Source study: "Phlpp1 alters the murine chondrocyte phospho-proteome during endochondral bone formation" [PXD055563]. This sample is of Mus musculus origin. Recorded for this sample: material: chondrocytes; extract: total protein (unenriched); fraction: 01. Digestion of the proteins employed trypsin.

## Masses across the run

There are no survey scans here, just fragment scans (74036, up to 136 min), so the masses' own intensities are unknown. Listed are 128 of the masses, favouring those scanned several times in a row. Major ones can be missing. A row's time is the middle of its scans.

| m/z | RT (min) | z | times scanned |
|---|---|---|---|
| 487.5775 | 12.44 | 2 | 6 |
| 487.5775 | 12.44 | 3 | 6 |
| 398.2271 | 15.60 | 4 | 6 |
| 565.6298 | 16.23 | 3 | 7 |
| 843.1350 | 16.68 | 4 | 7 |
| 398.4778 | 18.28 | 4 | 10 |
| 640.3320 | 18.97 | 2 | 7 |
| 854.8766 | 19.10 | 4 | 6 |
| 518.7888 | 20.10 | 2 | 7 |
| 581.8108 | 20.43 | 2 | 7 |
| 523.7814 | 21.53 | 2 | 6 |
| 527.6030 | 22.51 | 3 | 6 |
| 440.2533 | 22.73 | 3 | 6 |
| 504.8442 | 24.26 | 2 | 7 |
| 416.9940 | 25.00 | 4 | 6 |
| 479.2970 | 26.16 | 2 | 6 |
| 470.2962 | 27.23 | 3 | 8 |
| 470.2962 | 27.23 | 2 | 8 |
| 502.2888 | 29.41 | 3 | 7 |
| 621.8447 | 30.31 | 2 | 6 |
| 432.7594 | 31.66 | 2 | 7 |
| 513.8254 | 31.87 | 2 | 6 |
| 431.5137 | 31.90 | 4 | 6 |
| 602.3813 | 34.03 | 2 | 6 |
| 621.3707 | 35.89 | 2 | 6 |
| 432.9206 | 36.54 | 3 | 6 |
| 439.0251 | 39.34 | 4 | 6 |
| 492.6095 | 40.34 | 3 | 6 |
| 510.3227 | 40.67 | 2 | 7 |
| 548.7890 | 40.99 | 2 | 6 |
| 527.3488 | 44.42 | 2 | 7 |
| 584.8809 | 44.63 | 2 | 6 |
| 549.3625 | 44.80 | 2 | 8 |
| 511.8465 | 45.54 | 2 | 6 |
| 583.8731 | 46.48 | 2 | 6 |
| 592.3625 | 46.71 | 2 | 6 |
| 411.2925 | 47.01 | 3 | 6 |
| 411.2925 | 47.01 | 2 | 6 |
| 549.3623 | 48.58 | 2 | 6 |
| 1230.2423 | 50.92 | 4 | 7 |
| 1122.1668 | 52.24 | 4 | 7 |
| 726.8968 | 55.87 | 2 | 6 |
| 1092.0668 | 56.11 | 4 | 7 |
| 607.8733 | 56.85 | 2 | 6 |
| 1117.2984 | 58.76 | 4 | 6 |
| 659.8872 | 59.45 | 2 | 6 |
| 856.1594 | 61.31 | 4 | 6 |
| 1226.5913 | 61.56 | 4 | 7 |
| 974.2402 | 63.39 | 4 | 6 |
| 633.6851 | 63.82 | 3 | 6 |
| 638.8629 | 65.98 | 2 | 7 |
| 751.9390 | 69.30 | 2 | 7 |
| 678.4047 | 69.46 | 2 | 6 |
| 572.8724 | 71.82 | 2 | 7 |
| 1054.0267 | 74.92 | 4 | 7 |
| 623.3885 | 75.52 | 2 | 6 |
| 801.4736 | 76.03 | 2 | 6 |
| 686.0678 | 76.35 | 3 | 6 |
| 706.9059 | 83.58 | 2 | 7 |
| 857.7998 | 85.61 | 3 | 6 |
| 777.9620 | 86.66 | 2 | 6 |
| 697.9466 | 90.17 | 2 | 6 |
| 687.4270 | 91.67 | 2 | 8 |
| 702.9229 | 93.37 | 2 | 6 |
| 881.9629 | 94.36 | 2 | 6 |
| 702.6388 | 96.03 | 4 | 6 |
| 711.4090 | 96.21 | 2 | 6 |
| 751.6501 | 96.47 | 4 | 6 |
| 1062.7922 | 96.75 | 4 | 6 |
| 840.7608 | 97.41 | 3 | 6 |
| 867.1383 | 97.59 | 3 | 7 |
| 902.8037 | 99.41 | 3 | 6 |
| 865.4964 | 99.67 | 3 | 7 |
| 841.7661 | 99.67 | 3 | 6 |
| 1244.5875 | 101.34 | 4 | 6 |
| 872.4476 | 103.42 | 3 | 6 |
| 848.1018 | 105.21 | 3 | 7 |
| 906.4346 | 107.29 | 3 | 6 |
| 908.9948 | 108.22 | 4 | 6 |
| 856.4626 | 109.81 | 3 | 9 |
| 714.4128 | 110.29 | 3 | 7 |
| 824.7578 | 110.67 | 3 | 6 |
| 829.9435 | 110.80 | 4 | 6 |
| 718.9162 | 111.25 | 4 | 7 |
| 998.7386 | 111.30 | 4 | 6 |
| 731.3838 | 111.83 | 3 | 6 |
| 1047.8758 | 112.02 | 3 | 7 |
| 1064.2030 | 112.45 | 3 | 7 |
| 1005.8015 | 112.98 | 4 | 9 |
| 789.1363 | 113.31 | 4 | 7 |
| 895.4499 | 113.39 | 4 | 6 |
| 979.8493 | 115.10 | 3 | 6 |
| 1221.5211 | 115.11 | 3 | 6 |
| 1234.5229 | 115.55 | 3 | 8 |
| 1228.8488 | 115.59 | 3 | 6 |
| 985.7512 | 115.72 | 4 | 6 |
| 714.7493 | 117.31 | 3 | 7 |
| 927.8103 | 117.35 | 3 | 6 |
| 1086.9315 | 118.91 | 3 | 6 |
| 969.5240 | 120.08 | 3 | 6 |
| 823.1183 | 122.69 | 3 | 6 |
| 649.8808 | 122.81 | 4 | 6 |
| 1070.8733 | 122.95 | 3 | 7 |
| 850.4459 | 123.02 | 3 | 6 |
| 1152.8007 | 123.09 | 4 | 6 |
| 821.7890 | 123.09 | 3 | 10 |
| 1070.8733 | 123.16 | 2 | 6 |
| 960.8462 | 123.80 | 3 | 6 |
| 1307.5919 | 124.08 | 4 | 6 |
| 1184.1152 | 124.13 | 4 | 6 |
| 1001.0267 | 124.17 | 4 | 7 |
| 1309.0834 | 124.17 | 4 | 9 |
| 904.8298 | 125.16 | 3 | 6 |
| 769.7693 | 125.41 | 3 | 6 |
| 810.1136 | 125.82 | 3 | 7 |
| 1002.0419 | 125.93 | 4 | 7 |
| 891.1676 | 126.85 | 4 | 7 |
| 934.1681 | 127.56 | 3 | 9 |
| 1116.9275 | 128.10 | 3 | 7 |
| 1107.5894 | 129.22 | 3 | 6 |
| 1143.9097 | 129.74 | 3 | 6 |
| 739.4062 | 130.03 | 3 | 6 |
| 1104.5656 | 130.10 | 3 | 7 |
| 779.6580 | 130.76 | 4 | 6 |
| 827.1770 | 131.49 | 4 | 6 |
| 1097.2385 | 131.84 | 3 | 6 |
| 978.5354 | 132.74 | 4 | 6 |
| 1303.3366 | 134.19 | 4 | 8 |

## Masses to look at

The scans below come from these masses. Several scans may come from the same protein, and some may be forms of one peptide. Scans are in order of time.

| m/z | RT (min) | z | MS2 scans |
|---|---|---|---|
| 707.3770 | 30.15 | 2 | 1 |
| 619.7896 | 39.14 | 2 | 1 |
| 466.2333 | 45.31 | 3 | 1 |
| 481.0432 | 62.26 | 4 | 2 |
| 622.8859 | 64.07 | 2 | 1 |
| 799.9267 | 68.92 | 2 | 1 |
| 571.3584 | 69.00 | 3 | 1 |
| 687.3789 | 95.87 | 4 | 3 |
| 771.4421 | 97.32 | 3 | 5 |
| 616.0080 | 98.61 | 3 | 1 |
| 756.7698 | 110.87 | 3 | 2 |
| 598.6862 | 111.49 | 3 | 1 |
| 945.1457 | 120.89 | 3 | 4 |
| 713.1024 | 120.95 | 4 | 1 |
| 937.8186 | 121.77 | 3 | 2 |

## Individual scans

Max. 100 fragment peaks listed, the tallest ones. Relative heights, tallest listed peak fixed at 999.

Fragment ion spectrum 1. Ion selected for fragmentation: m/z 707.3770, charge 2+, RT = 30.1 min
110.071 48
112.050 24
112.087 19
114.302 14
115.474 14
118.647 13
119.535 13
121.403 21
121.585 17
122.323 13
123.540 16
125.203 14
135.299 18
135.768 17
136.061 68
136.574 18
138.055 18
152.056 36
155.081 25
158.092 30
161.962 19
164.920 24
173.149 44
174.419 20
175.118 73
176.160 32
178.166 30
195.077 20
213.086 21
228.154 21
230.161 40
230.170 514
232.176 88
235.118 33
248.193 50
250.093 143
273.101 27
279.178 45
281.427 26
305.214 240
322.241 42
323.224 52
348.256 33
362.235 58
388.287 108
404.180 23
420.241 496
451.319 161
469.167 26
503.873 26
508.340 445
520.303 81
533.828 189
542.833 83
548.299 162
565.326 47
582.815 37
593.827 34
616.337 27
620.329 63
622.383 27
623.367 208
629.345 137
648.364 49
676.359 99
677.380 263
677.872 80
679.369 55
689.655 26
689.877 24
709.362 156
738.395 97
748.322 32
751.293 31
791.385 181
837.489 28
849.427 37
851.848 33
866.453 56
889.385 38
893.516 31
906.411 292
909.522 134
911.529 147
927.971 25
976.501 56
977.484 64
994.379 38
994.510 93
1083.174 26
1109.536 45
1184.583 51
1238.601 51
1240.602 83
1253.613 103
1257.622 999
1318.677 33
Sequence: [TMTpro]-N[Deamidated]QQDDGK[TMTpro]
Reliability: 99%
Lower-ranked matches: none close
Marked peaks: 305.214 -> cleaved tag; 420.241 -> b1; 451.319 -> y1; 508.340 -> y2; 520.303 -> a2; 548.299 -> b2; 623.367 -> y3; 648.364 -> a3; 676.359 -> b3; 738.395 -> y4; 791.385 -> b4; 849.427 -> y5-17; 866.453 -> y5; 889.385 -> b5-17; 906.411 -> b5; 976.501 -> y6-18; 977.484 -> y6-17; 994.510 -> y6

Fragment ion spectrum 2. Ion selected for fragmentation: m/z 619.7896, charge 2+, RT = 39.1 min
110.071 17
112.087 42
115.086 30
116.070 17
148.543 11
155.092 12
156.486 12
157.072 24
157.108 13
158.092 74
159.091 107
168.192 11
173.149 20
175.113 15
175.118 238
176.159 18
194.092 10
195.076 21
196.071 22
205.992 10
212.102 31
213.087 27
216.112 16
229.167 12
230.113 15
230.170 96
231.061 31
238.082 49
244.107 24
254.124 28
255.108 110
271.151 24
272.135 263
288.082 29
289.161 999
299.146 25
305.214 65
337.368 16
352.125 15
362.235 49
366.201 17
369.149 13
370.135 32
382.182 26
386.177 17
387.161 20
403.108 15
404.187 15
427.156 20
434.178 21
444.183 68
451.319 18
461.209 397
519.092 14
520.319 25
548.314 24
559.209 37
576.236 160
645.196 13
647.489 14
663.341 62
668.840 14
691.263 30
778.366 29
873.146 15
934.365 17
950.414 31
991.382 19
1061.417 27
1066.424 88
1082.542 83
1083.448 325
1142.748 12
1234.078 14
Sequence: [TMTpro]-GWDDGDNR
Reliability: 99%
Lower-ranked matches: none close
Marked peaks: 112.087 -> imm. R-17; 157.108 -> y1-18; 158.092 -> y1-17; 159.091 -> imm. W; 175.118 -> y1; 231.061 -> internal DD; 271.151 -> y2-18; 272.135 -> y2-17; 288.082 -> internal DDG; 289.161 -> y2; 305.214 -> cleaved tag; 362.235 -> b1; 386.177 -> y3-18; 387.161 -> y3-17; 403.108 -> internal DDGD; 404.187 -> y3; 444.183 -> y4-17; 461.209 -> y4; 520.319 -> a2; 548.314 -> b2; 559.209 -> y5-17; 576.236 -> y5; 663.341 -> b3; 691.263 -> y6; 778.366 -> b4; 950.414 -> b6

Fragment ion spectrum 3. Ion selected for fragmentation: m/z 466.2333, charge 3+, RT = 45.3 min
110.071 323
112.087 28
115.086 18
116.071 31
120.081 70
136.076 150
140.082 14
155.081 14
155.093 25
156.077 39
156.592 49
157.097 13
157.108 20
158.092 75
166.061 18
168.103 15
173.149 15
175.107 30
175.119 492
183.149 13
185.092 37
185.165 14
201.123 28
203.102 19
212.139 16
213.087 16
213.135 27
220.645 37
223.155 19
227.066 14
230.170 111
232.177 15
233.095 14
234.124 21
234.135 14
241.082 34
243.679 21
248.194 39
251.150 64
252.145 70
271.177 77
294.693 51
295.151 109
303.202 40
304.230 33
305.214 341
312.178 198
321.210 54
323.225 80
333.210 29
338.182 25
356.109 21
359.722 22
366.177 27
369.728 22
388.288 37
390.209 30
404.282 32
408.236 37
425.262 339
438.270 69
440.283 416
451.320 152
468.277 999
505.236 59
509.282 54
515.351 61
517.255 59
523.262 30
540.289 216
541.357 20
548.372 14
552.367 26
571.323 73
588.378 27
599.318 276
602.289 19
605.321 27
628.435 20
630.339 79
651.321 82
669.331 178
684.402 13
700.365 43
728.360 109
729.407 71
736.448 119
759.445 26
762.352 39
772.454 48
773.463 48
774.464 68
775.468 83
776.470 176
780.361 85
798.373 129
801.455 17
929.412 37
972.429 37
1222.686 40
Sequence: [TMTpro]-YMEEDLHR
Reliability: 99%
Lower-ranked matches: none close
Marked peaks: 110.071 -> imm. H; 112.087 -> imm. R-17; 136.076 -> imm. Y; 156.592 -> y2(2+); 157.108 -> y1-18; 158.092 -> y1-17; 175.119 -> y1; 213.135 -> y3(2+); 223.155 -> internal LH-28; 251.150 -> internal LH; 295.151 -> y2-17; 305.214 -> cleaved tag; 312.178 -> y2; 366.177 -> internal DLH; 408.236 -> y3-17; 425.262 -> y3; 440.283 -> a1; 468.277 -> b1; 523.262 -> y4-17; 540.289 -> y4; 571.323 -> a2; 599.318 -> b2; 651.321 -> y5-18; 669.331 -> y5; 700.365 -> a3; 728.360 -> b3; 780.361 -> y6-18; 798.373 -> y6; 929.412 -> y7; 972.429 -> b5

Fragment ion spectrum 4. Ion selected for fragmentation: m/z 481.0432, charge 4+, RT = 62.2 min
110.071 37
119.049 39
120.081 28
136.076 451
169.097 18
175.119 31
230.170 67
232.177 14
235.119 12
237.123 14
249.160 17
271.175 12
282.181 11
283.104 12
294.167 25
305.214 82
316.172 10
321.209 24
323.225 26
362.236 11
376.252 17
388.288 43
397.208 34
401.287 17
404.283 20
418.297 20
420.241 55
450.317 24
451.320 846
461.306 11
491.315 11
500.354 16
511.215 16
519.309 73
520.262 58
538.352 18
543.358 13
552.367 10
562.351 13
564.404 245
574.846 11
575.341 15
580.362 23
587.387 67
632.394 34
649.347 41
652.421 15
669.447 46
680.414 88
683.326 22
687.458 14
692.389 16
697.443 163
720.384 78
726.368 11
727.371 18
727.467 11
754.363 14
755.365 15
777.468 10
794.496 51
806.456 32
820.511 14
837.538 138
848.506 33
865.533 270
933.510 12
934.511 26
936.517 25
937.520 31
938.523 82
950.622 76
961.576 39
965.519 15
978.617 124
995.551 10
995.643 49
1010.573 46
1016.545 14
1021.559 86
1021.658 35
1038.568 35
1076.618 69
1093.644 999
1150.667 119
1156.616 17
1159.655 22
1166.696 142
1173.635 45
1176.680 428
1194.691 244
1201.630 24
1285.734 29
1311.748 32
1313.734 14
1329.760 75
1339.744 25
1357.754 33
Sequence: [TMTpro]-RVHPALDTYIK[TMTpro]
Reliability: 99%
Lower-ranked matches: none close
Marked peaks: 110.071 -> imm. H; 136.076 -> imm. Y; 169.097 -> internal PA; 235.119 -> internal HP; 282.181 -> internal PAL; 305.214 -> cleaved tag; 397.208 -> internal PALD; 451.320 -> y1; 543.358 -> b2-17; 564.404 -> y2; 669.447 -> a3; 680.414 -> b3-17; 697.443 -> b3; 727.467 -> y3; 777.468 -> b4-17; 794.496 -> b4; 837.538 -> a5; 848.506 -> b5-17; 865.533 -> b5; 950.622 -> a6; 978.617 -> b6; 1076.618 -> b7-17; 1093.644 -> b7; 1166.696 -> a8; 1176.680 -> b8-18; 1194.691 -> b8; 1329.760 -> a9; 1339.744 -> b9-18; 1357.754 -> b9

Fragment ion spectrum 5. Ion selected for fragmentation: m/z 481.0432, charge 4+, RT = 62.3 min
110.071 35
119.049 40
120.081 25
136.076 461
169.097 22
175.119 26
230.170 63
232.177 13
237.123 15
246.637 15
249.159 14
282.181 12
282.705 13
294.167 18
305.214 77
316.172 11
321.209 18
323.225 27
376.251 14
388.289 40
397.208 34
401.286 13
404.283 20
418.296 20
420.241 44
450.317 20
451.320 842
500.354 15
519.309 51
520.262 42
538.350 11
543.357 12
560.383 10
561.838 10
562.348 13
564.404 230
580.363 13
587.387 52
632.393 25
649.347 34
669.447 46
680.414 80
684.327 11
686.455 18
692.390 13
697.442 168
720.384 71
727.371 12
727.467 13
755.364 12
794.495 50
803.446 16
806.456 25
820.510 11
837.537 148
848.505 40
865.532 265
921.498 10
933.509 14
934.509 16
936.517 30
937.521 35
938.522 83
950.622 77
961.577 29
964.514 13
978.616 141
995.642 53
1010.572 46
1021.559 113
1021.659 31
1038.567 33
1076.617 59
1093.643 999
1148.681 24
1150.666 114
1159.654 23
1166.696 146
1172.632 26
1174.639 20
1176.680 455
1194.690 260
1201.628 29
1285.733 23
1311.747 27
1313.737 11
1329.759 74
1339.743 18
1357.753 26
The same precursor as scan 4 and at about the same time. Shared peaks include that scan's b5, b6, b7, b8, b9, y1, y2 and y3.
Sequence: [TMTpro]-RVHPALDTYIK[TMTpro]
Reliability: 99%
Lower-ranked matches: none close
Marked peaks: 110.071 -> imm. H; 136.076 -> imm. Y; 169.097 -> internal PA; 282.181 -> internal PAL; 282.705 -> y2(2+); 305.214 -> cleaved tag; 397.208 -> internal PALD; 451.320 -> y1; 543.357 -> b2-17; 560.383 -> b2; 564.404 -> y2; 669.447 -> a3; 680.414 -> b3-17; 697.442 -> b3; 727.467 -> y3; 794.495 -> b4; 837.537 -> a5; 848.505 -> b5-17; 865.532 -> b5; 950.622 -> a6; 978.616 -> b6; 1076.617 -> b7-17; 1093.643 -> b7; 1166.696 -> a8; 1176.680 -> b8-18; 1194.690 -> b8; 1329.759 -> a9; 1339.743 -> b9-18; 1357.753 -> b9

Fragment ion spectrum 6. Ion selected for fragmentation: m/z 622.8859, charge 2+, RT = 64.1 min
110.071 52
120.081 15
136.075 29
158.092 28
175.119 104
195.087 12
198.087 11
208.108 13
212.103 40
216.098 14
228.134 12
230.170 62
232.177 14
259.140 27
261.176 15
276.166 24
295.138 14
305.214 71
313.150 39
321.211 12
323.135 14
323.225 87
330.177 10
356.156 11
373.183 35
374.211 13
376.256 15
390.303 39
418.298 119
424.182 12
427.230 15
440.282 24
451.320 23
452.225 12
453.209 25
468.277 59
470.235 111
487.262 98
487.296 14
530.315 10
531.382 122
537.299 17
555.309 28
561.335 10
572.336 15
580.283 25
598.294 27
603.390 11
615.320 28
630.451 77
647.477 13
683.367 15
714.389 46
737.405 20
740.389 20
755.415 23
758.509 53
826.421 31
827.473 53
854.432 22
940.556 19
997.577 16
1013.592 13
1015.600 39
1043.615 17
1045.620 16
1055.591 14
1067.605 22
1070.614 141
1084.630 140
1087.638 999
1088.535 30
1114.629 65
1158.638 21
Sequence: [TMTpro]-LIVQPNTR
Reliability: 99%
Lower-ranked matches: none close
Marked peaks: 158.092 -> y1-17; 175.119 -> y1; 259.140 -> y2-17; 276.166 -> y2; 295.138 -> internal PNT-18; 305.214 -> cleaved tag; 313.150 -> internal PNT; 373.183 -> y3-17; 390.303 -> a1; 418.298 -> b1; 470.235 -> y4-17; 487.262 -> y4; 531.382 -> b2; 598.294 -> y5-17; 615.320 -> y5; 630.451 -> b3; 714.389 -> y6; 758.509 -> b4; 827.473 -> y7

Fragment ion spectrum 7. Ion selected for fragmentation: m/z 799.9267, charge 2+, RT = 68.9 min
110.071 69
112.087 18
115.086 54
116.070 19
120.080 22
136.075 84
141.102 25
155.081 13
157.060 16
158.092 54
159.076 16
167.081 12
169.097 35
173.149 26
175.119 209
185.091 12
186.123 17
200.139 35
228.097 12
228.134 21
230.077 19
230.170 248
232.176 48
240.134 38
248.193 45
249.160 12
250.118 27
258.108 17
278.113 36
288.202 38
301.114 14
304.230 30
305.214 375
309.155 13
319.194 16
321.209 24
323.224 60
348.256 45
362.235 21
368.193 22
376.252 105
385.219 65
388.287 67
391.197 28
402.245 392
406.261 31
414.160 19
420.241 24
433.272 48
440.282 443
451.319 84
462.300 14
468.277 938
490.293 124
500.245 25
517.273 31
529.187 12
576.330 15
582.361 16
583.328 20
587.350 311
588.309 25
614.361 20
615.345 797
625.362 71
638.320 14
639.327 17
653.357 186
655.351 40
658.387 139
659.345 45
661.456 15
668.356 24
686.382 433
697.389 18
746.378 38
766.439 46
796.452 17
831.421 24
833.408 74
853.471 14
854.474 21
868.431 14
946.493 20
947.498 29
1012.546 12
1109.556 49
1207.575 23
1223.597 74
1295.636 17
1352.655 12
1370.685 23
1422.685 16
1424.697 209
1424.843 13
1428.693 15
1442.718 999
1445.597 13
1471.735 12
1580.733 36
Sequence: [TMTpro]-ANYISSAADNIR
Reliability: 99%
Lower-ranked matches: none close
Marked peaks: 112.087 -> imm. R-17; 136.075 -> imm. Y; 158.092 -> y1-17; 175.119 -> y1; 258.108 -> internal AAD; 288.202 -> y2; 301.114 -> internal ADN; 305.214 -> cleaved tag; 348.256 -> a1; 376.252 -> b1; 385.219 -> y3-17; 391.197 -> internal NYI; 402.245 -> y3; 462.300 -> a2; 490.293 -> b2; 500.245 -> y4-17; 517.273 -> y4; 588.309 -> y5; 625.362 -> a3; 653.357 -> b3; 659.345 -> y6; 746.378 -> y7; 766.439 -> b4; 833.408 -> y8; 853.471 -> b5; 946.493 -> y9; 1109.556 -> y10; 1223.597 -> y11

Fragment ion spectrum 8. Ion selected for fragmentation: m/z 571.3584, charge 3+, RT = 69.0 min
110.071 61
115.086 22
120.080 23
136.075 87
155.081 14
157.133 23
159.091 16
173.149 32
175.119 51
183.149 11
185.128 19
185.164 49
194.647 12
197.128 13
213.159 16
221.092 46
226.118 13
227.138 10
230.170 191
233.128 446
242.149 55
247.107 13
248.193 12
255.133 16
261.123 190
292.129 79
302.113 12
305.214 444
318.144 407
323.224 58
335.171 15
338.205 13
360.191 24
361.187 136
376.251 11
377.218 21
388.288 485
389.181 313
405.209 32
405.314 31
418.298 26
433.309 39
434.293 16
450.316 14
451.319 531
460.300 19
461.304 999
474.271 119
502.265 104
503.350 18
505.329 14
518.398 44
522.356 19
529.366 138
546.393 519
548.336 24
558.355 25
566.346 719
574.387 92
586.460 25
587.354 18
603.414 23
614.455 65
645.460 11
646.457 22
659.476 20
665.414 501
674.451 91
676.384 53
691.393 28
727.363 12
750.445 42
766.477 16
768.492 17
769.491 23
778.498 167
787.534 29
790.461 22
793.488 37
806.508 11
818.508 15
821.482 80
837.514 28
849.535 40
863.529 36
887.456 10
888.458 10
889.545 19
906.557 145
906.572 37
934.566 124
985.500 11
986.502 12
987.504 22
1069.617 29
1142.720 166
Sequence: LK[TMTpro]PYGALVDK[TMTpro]
Reliability: 99%
Lower-ranked matches: none close
Marked peaks: 136.075 -> imm. Y; 242.149 -> internal GAL; 292.129 -> internal YGA; 305.214 -> cleaved tag; 318.144 -> internal PYG; 389.181 -> internal PYGA; 405.209 -> internal YGAL; 433.309 -> y1-18; 434.293 -> y1-17; 451.319 -> y1; 502.265 -> internal PYGAL; 518.398 -> a2; 529.366 -> b2-17; 546.393 -> b2; 548.336 -> y2-18; 566.346 -> y2; 665.414 -> y3; 750.445 -> internal K[TMTpro]PYG; 778.498 -> y4; 806.508 -> b4; 849.535 -> y5; 863.529 -> b5; 906.557 -> y6; 906.572 -> a6; 934.566 -> b6; 1069.617 -> y7

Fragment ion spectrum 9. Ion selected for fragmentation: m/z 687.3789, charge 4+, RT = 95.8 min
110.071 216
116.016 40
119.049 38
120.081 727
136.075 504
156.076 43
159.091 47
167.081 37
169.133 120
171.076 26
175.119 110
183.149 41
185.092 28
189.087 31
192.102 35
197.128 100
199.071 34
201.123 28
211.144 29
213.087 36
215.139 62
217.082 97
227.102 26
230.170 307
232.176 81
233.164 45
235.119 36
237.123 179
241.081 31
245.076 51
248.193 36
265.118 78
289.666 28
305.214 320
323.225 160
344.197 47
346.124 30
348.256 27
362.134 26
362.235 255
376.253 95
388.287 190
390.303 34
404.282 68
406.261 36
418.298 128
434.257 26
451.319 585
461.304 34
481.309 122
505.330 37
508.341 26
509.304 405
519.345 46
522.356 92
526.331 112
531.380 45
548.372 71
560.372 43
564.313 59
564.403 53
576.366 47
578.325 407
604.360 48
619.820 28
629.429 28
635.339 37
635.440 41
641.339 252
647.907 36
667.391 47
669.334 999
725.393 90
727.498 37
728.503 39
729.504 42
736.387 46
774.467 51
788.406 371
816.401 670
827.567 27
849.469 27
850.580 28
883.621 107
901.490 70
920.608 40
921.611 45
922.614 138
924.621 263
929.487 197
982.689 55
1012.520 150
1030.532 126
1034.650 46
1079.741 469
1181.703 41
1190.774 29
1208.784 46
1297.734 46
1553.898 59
Sequence: [TMTpro]-GFC[Carbamidomethyl]FITYTDEEPVK[TMTpro]K[TMTpro]
Reliability: 99%
Lower-ranked matches: none close
Marked peaks: 120.081 -> imm. F; 136.075 -> imm. Y; 169.133 -> internal PV-28; 189.087 -> internal TD-28; 197.128 -> internal PV; 199.071 -> internal TD-18; 215.139 -> internal IT; 217.082 -> internal TD; 227.102 -> internal EP; 237.123 -> internal TY-28; 245.076 -> internal DE; 265.118 -> internal TY; 305.214 -> cleaved tag; 346.124 -> internal TDE; 362.235 -> b1; 451.319 -> y1; 481.309 -> a2; 509.304 -> b2; 629.429 -> internal PVK[TMTpro]; 641.339 -> a3; 669.334 -> b3; 788.406 -> a4; 816.401 -> b4; 883.621 -> y2; 901.490 -> a5; 929.487 -> b5; 982.689 -> y3; 1012.520 -> b6-18; 1030.532 -> b6; 1079.741 -> y4; 1190.774 -> y5-18; 1208.784 -> y5; 1553.898 -> y8

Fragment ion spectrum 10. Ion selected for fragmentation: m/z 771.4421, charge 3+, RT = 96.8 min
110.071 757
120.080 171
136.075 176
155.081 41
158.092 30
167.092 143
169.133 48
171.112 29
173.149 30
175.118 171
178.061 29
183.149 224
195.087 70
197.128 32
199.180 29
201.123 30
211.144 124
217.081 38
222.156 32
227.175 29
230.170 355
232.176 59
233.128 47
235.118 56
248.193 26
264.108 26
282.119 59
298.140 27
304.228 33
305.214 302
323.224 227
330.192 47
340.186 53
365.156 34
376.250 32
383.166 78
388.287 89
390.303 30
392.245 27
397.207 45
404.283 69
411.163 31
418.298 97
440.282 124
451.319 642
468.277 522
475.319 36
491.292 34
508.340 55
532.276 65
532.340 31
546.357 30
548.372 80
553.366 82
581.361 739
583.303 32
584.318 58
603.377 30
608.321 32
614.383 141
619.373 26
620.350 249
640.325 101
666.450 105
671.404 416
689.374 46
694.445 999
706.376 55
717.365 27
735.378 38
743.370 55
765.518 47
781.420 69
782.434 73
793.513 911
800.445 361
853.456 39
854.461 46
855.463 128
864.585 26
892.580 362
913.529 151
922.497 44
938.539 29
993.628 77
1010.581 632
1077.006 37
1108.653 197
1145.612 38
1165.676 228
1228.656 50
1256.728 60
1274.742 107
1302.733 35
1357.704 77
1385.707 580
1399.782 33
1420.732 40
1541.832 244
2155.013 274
Sequence: [TMTpro]-YLIVVTDGHPLEGYK[TMTpro]
Reliability: 99%
Lower-ranked matches: none close
Marked peaks: 110.071 -> imm. H; 136.075 -> imm. Y; 167.092 -> internal GH-28; 183.149 -> internal PL-28; 195.087 -> internal GH; 199.180 -> internal LI-28; 201.123 -> internal VT; 211.144 -> internal PL; 217.081 -> internal TD; 227.175 -> internal LI; 235.118 -> internal HP; 305.214 -> cleaved tag; 340.186 -> internal PLE; 397.207 -> internal PLEG; 411.163 -> internal TDGH; 440.282 -> a1; 451.319 -> y1; 468.277 -> b1; 553.366 -> a2; 581.361 -> b2; 614.383 -> y2; 666.450 -> a3; 671.404 -> y3; 694.445 -> b3; 765.518 -> a4; 782.434 -> y4-18; 793.513 -> b4; 800.445 -> y4; 864.585 -> a5; 892.580 -> b5; 913.529 -> y5; 922.497 -> b14-18(2+); 993.628 -> b6; 1010.581 -> y6; 1108.653 -> b7; 1165.676 -> b8; 1274.742 -> a9; 1302.733 -> b9; 1399.782 -> b10; 1420.732 -> y10

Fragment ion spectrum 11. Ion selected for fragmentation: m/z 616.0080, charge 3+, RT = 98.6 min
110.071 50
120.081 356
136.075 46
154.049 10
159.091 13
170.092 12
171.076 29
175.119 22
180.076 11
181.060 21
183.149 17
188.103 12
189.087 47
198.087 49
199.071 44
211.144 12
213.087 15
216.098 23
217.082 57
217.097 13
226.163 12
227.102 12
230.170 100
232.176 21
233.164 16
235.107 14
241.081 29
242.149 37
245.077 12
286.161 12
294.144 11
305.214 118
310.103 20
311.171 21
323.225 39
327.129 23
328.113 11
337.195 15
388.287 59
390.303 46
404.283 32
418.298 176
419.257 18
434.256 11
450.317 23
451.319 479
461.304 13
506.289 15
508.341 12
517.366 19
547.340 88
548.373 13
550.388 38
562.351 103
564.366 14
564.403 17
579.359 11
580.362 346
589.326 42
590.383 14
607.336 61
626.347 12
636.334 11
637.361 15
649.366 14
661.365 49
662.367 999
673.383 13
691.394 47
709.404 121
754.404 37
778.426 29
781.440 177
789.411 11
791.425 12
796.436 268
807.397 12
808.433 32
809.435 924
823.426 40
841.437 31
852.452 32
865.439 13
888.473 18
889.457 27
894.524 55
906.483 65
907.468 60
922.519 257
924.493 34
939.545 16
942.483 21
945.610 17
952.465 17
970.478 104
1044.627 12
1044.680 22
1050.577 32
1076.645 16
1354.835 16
Sequence: [TMTpro]-IEDFLQSEEK[TMTpro]
Reliability: 99%
Lower-ranked matches: none close
Marked peaks: 120.081 -> imm. F; 188.103 -> internal QS-28; 189.087 -> internal SE-28; 198.087 -> internal QS-18; 199.071 -> internal SE-18; 216.098 -> internal QS; 217.082 -> internal SE; 226.163 -> y1(2+); 242.149 -> internal LQ; 245.077 -> internal ED; 305.214 -> cleaved tag; 390.303 -> a1; 418.298 -> b1; 451.319 -> y1; 547.340 -> b2; 562.351 -> y2-18; 580.362 -> y2; 662.367 -> b3; 691.394 -> y3-18; 709.404 -> y3; 778.426 -> y4-18; 781.440 -> a4; 791.425 -> b4-18; 796.436 -> y4; 809.435 -> b4; 894.524 -> a5; 906.483 -> y5-18; 907.468 -> y5-17; 922.519 -> b5; 924.493 -> y5; 1050.577 -> b6

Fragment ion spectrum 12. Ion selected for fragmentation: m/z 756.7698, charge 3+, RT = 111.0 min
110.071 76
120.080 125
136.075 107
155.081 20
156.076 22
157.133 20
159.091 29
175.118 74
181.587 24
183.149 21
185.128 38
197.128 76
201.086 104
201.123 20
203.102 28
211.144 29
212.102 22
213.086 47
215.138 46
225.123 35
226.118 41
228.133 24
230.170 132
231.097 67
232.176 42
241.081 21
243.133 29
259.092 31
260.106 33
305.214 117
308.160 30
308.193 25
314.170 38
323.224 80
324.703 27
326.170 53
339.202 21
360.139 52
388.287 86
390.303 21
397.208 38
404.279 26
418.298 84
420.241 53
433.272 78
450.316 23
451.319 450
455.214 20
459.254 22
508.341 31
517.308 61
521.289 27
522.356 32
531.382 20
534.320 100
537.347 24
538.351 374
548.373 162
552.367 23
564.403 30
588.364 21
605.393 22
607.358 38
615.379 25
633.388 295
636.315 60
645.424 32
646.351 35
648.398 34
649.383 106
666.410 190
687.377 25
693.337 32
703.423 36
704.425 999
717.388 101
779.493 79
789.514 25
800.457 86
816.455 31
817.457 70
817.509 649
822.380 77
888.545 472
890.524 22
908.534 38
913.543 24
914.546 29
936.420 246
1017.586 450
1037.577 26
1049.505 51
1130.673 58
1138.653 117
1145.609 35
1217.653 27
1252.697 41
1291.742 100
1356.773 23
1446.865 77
Sequence: [TMTpro]-QTVAIAELTEELQSK[TMTpro]
Reliability: 99%
Lower-ranked matches: none close
Marked peaks: 157.133 -> internal AI-28; 185.128 -> internal AI; 197.128 -> internal LT-18; 201.086 -> internal AE; 201.123 -> internal TV; 203.102 -> internal TE-28; 213.086 -> internal TE-18; 215.138 -> internal LT; 225.123 -> internal EL-18; 231.097 -> internal TE; 241.081 -> internal EE-18; 243.133 -> internal EL; 259.092 -> internal EE; 305.214 -> cleaved tag; 314.170 -> internal IAE; 324.703 -> y3-18(2+); 360.139 -> internal TEE; 433.272 -> b1; 451.319 -> y1; 534.320 -> b2; 538.351 -> y2; 605.393 -> a3; 615.379 -> b3-18; 633.388 -> b3; 648.398 -> y3-18; 649.383 -> y3-17; 666.410 -> y3; 704.425 -> b4; 717.388 -> y10-18(2+); 779.493 -> y4; 789.514 -> a5; 817.509 -> b5; 888.545 -> b6; 890.524 -> y5-18; 908.534 -> y5; 1017.586 -> b7; 1037.577 -> y6; 1130.673 -> b8

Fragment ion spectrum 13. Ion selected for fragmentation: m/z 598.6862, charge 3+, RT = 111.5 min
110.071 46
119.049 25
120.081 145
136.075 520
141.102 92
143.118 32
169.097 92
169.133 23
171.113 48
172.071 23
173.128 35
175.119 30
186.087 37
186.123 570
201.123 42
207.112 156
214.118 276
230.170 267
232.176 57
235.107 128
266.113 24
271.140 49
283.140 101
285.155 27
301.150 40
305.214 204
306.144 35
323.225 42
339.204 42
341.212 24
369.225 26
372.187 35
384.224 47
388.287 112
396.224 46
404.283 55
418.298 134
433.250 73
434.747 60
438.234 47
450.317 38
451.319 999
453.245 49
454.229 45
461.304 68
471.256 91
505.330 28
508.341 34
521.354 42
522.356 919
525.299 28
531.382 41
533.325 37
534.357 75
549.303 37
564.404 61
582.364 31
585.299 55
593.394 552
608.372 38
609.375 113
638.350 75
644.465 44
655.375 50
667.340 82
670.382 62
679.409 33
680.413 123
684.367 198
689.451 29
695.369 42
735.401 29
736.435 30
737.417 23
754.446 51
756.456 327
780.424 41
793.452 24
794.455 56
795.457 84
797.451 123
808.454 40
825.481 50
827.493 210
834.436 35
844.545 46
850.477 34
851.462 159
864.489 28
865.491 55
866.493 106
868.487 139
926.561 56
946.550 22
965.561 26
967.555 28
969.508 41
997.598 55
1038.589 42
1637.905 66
Sequence: NVSLGNVLAVAYAAK[TMTpro]
Reliability: 99%
Lower-ranked matches: none close
Marked peaks: 136.075 -> imm. Y; 143.118 -> internal LG-28; 171.113 -> internal LG; 172.071 -> internal GN; 173.128 -> internal SL-28; 186.123 -> a2; 201.123 -> internal SL; 207.112 -> internal AY-28; 214.118 -> b2; 235.107 -> internal AY; 271.140 -> internal GNV; 283.140 -> b3-18; 285.155 -> internal LGN; 301.150 -> b3; 305.214 -> cleaved tag; 306.144 -> internal AYA; 372.187 -> internal SLGN; 384.224 -> internal LGNV; 396.224 -> b4-18; 451.319 -> y1; 453.245 -> b5-18; 454.229 -> b5-17; 471.256 -> b5; 505.330 -> y2-17; 522.356 -> y2; 585.299 -> b6; 593.394 -> y3; 667.340 -> b7-17; 684.367 -> b7; 756.456 -> y4; 780.424 -> b8-17; 797.451 -> b8; 827.493 -> y5; 850.477 -> b9-18; 851.462 -> b9-17; 868.487 -> b9; 926.561 -> y6; 967.555 -> b10; 997.598 -> y7; 1038.589 -> b11

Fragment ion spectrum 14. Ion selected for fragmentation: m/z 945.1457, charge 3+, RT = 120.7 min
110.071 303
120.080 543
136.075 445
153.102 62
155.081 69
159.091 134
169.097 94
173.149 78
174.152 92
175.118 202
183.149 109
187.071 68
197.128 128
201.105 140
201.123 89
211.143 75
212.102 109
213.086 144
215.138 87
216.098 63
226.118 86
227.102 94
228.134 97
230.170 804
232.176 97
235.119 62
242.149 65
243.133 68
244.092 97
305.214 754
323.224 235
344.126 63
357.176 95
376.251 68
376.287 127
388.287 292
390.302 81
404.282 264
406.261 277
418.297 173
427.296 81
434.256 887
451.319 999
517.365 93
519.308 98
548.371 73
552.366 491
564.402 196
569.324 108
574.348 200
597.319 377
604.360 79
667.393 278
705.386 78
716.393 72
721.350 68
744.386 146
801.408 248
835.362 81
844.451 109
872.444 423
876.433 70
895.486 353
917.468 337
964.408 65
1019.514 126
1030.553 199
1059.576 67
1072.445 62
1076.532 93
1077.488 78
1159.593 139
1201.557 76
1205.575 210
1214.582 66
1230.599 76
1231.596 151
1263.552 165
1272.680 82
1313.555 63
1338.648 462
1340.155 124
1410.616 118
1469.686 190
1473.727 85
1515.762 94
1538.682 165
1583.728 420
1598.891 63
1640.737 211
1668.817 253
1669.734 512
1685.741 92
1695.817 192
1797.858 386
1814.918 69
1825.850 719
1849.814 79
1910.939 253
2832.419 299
Sequence: [TMTpro]-EYFGAFGEIENIELPMDTK[TMTpro] + a sodium ion in place of a proton (+21.982 Da) (site open)
Reliability: 90%
Lower-ranked matches: none close
Marked peaks: 120.080 -> imm. F; 136.075 -> imm. Y; 305.214 -> cleaved tag; 344.126 -> internal PMD; 357.176 -> internal IEN; 406.261 -> a1; 434.256 -> b1; 451.319 -> y1; 552.366 -> y2; 569.324 -> a2; 597.319 -> b2; 667.393 -> y3; 716.393 -> a3; 744.386 -> b3; 801.408 -> b4; 844.451 -> a5; 872.444 -> b5; 895.486 -> y5; 1019.514 -> b6; 1076.532 -> b7; 1159.593 -> y7; 1205.575 -> b8; 1272.680 -> y8; 1515.762 -> y10; 1797.858 -> a13; 1814.918 -> y13; 1825.850 -> b13

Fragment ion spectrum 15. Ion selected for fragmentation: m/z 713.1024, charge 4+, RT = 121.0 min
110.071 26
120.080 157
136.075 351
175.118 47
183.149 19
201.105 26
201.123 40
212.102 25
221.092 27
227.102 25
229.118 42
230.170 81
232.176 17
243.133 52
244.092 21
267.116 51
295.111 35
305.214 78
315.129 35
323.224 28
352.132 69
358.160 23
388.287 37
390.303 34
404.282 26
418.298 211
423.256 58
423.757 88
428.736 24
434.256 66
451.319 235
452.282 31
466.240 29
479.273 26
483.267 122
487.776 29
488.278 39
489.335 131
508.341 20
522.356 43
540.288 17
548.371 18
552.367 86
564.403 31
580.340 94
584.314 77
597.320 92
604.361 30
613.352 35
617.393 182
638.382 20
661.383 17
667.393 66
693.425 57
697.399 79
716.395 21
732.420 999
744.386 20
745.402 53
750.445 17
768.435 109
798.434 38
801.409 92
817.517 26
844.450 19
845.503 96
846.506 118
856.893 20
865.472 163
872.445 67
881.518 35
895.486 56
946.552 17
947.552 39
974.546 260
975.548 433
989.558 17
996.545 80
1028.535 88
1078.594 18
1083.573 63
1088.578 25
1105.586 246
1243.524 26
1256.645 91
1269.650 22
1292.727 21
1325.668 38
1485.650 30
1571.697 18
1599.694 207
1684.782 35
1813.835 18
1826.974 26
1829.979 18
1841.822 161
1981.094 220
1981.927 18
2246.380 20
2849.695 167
Compared with scan 14, the neutral mass is about 15.97 Da heavier. Recurring here: that scan's b2, b3, b4, b5, y1, y2, y3 and y5. Moved by the same mass: scan 14's b13 to 1841.822.
Sequence: [TMTpro]-EYFGAFGEIENIELPMDTK[TMTpro] plus a calcium ion in place of two protons (+37.947 Da), site not determined
Reliability: 90%
Lower-ranked matches: none close
Marked peaks: 120.080 -> imm. F; 136.075 -> imm. Y; 305.214 -> cleaved tag; 434.256 -> b1; 451.319 -> y1; 552.367 -> y2; 597.320 -> b2; 667.393 -> y3; 716.395 -> a3; 744.386 -> b3; 798.434 -> y4; 801.409 -> b4; 844.450 -> a5; 872.445 -> b5; 895.486 -> y5; 1243.524 -> b8; 1485.650 -> b10; 1571.697 -> a11; 1599.694 -> b11; 1813.835 -> y13-17; 1841.822 -> b13

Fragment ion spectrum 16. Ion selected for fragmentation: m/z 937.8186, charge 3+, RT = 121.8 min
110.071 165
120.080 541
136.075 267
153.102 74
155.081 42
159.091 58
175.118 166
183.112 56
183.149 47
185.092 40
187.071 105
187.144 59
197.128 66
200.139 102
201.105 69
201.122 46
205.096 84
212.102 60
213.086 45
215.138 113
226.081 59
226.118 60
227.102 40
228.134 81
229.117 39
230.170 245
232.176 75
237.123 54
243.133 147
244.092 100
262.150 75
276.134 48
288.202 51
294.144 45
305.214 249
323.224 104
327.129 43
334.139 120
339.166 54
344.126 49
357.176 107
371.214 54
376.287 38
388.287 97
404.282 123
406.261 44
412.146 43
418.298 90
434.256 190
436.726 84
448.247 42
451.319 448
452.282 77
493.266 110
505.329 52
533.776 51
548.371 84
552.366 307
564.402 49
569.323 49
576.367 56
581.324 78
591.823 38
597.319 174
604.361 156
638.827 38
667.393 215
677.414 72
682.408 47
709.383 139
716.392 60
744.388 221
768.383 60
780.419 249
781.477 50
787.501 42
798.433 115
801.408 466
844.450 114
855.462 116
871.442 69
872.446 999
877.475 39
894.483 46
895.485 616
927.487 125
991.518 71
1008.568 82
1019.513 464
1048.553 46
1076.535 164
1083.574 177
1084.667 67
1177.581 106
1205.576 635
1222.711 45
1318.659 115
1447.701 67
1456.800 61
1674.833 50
Compared with scan 14, this peptide measures about 21.98 Da lighter. Recurring here: scan 14's b5, b6, b7, b8, y1, y2, y3 and y5.
Sequence: [TMTpro]-EYFGAFGEIENIELPMDTK[TMTpro]
Reliability: 99%
Lower-ranked matches: none close
Marked peaks: 120.080 -> imm. F; 136.075 -> imm. Y; 187.071 -> internal GE; 200.139 -> internal NI-28; 205.096 -> internal FG; 215.138 -> internal EI-28; 226.081 -> internal EN-18; 228.134 -> internal NI; 243.133 -> internal EI; 244.092 -> internal EN; 276.134 -> internal FGA; 305.214 -> cleaved tag; 334.139 -> internal FGE; 339.166 -> internal IEN-18; 344.126 -> internal PMD; 357.176 -> internal IEN; 406.261 -> a1; 434.256 -> b1; 448.247 -> y5(2+); 451.319 -> y1; 552.366 -> y2; 569.323 -> a2; 597.319 -> b2; 667.393 -> y3; 716.392 -> a3; 744.388 -> b3; 780.419 -> y4-18; 798.433 -> y4; 801.408 -> b4; 844.450 -> a5; 872.446 -> b5; 877.475 -> y5-18; 895.485 -> y5; 991.518 -> a6; 1008.568 -> y6; 1019.513 -> b6; 1076.535 -> b7; 1177.581 -> a8; 1205.576 -> b8; 1318.659 -> b9; 1447.701 -> b10; 1674.833 -> b12

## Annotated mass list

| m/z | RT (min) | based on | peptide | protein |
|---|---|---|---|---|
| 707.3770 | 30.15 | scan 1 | [TMTpro]-N[Deamidated]QQDDGK[TMTpro] | Hnrnpdl |
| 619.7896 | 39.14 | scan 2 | [TMTpro]-GWDDGDNR | Tex264 |
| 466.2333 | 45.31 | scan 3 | [TMTpro]-YMEEDLHR | Golga5 |
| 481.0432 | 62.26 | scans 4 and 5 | [TMTpro]-RVHPALDTYIK[TMTpro] | Tex264 |
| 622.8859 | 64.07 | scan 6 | [TMTpro]-LIVQPNTR | Dpp3 |
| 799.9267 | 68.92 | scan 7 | [TMTpro]-ANYISSAADNIR | Golga5 |
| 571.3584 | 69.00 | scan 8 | LK[TMTpro]PYGALVDK[TMTpro] | Col6a1 |
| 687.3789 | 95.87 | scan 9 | [TMTpro]-GFC[Carbamidomethyl]FITYTDEEPVK[TMTpro]K[TMTpro] | Hnrnpdl |
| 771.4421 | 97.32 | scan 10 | [TMTpro]-YLIVVTDGHPLEGYK[TMTpro] | Col6a1 |
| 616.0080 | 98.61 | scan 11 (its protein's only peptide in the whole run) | [TMTpro]-IEDFLQSEEK[TMTpro] | Parn (rests on one peptide) |
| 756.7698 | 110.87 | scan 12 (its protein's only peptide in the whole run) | [TMTpro]-QTVAIAELTEELQSK[TMTpro] | Prkg2 (rests on one peptide) |
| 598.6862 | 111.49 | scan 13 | NVSLGNVLAVAYAAK[TMTpro] | Dpp3 |
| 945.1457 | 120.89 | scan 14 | [TMTpro]-EYFGAFGEIENIELPMDTK[TMTpro] + a sodium ion in place of a proton (+21.982 Da) (site open) | Hnrnpdl |
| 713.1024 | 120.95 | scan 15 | [TMTpro]-EYFGAFGEIENIELPMDTK[TMTpro] + a calcium ion in place of two protons (+37.947 Da) (site open) | Hnrnpdl |
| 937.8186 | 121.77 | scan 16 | [TMTpro]-EYFGAFGEIENIELPMDTK[TMTpro] | Hnrnpdl |

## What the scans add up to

- Scans 1, 9, 14, 15 and 16: 3 peptides of Heterogeneous nuclear ribonucleoprotein D-like (Hnrnpdl, Q9Z130). These scans cover residues 24-30, 132-150 and 156-170 of its 301 residues.
- Scans 2, 4 and 5: 2 peptides of Testis-expressed protein 264 homolog (Tex264, E9Q137). These scans cover residues 150-160 and 250-257 of its 309 residues.
- Scans 3 and 7: 2 peptides of Golgin subfamily A member 5 (Golga5, Q9QYE6). These scans cover residues 60-71 and 542-549 of its 729 residues.
- Scans 6 and 13: 2 peptides of Dipeptidyl peptidase 3 (Dpp3, Q99KK7). These scans cover residues 406-420 and 671-678 of its 738 residues.
- Scans 8 and 10: 2 peptides of Collagen alpha-1(VI) chain (Col6a1, Q04857). These scans cover residues 51-60 and 151-165 of its 1025 residues.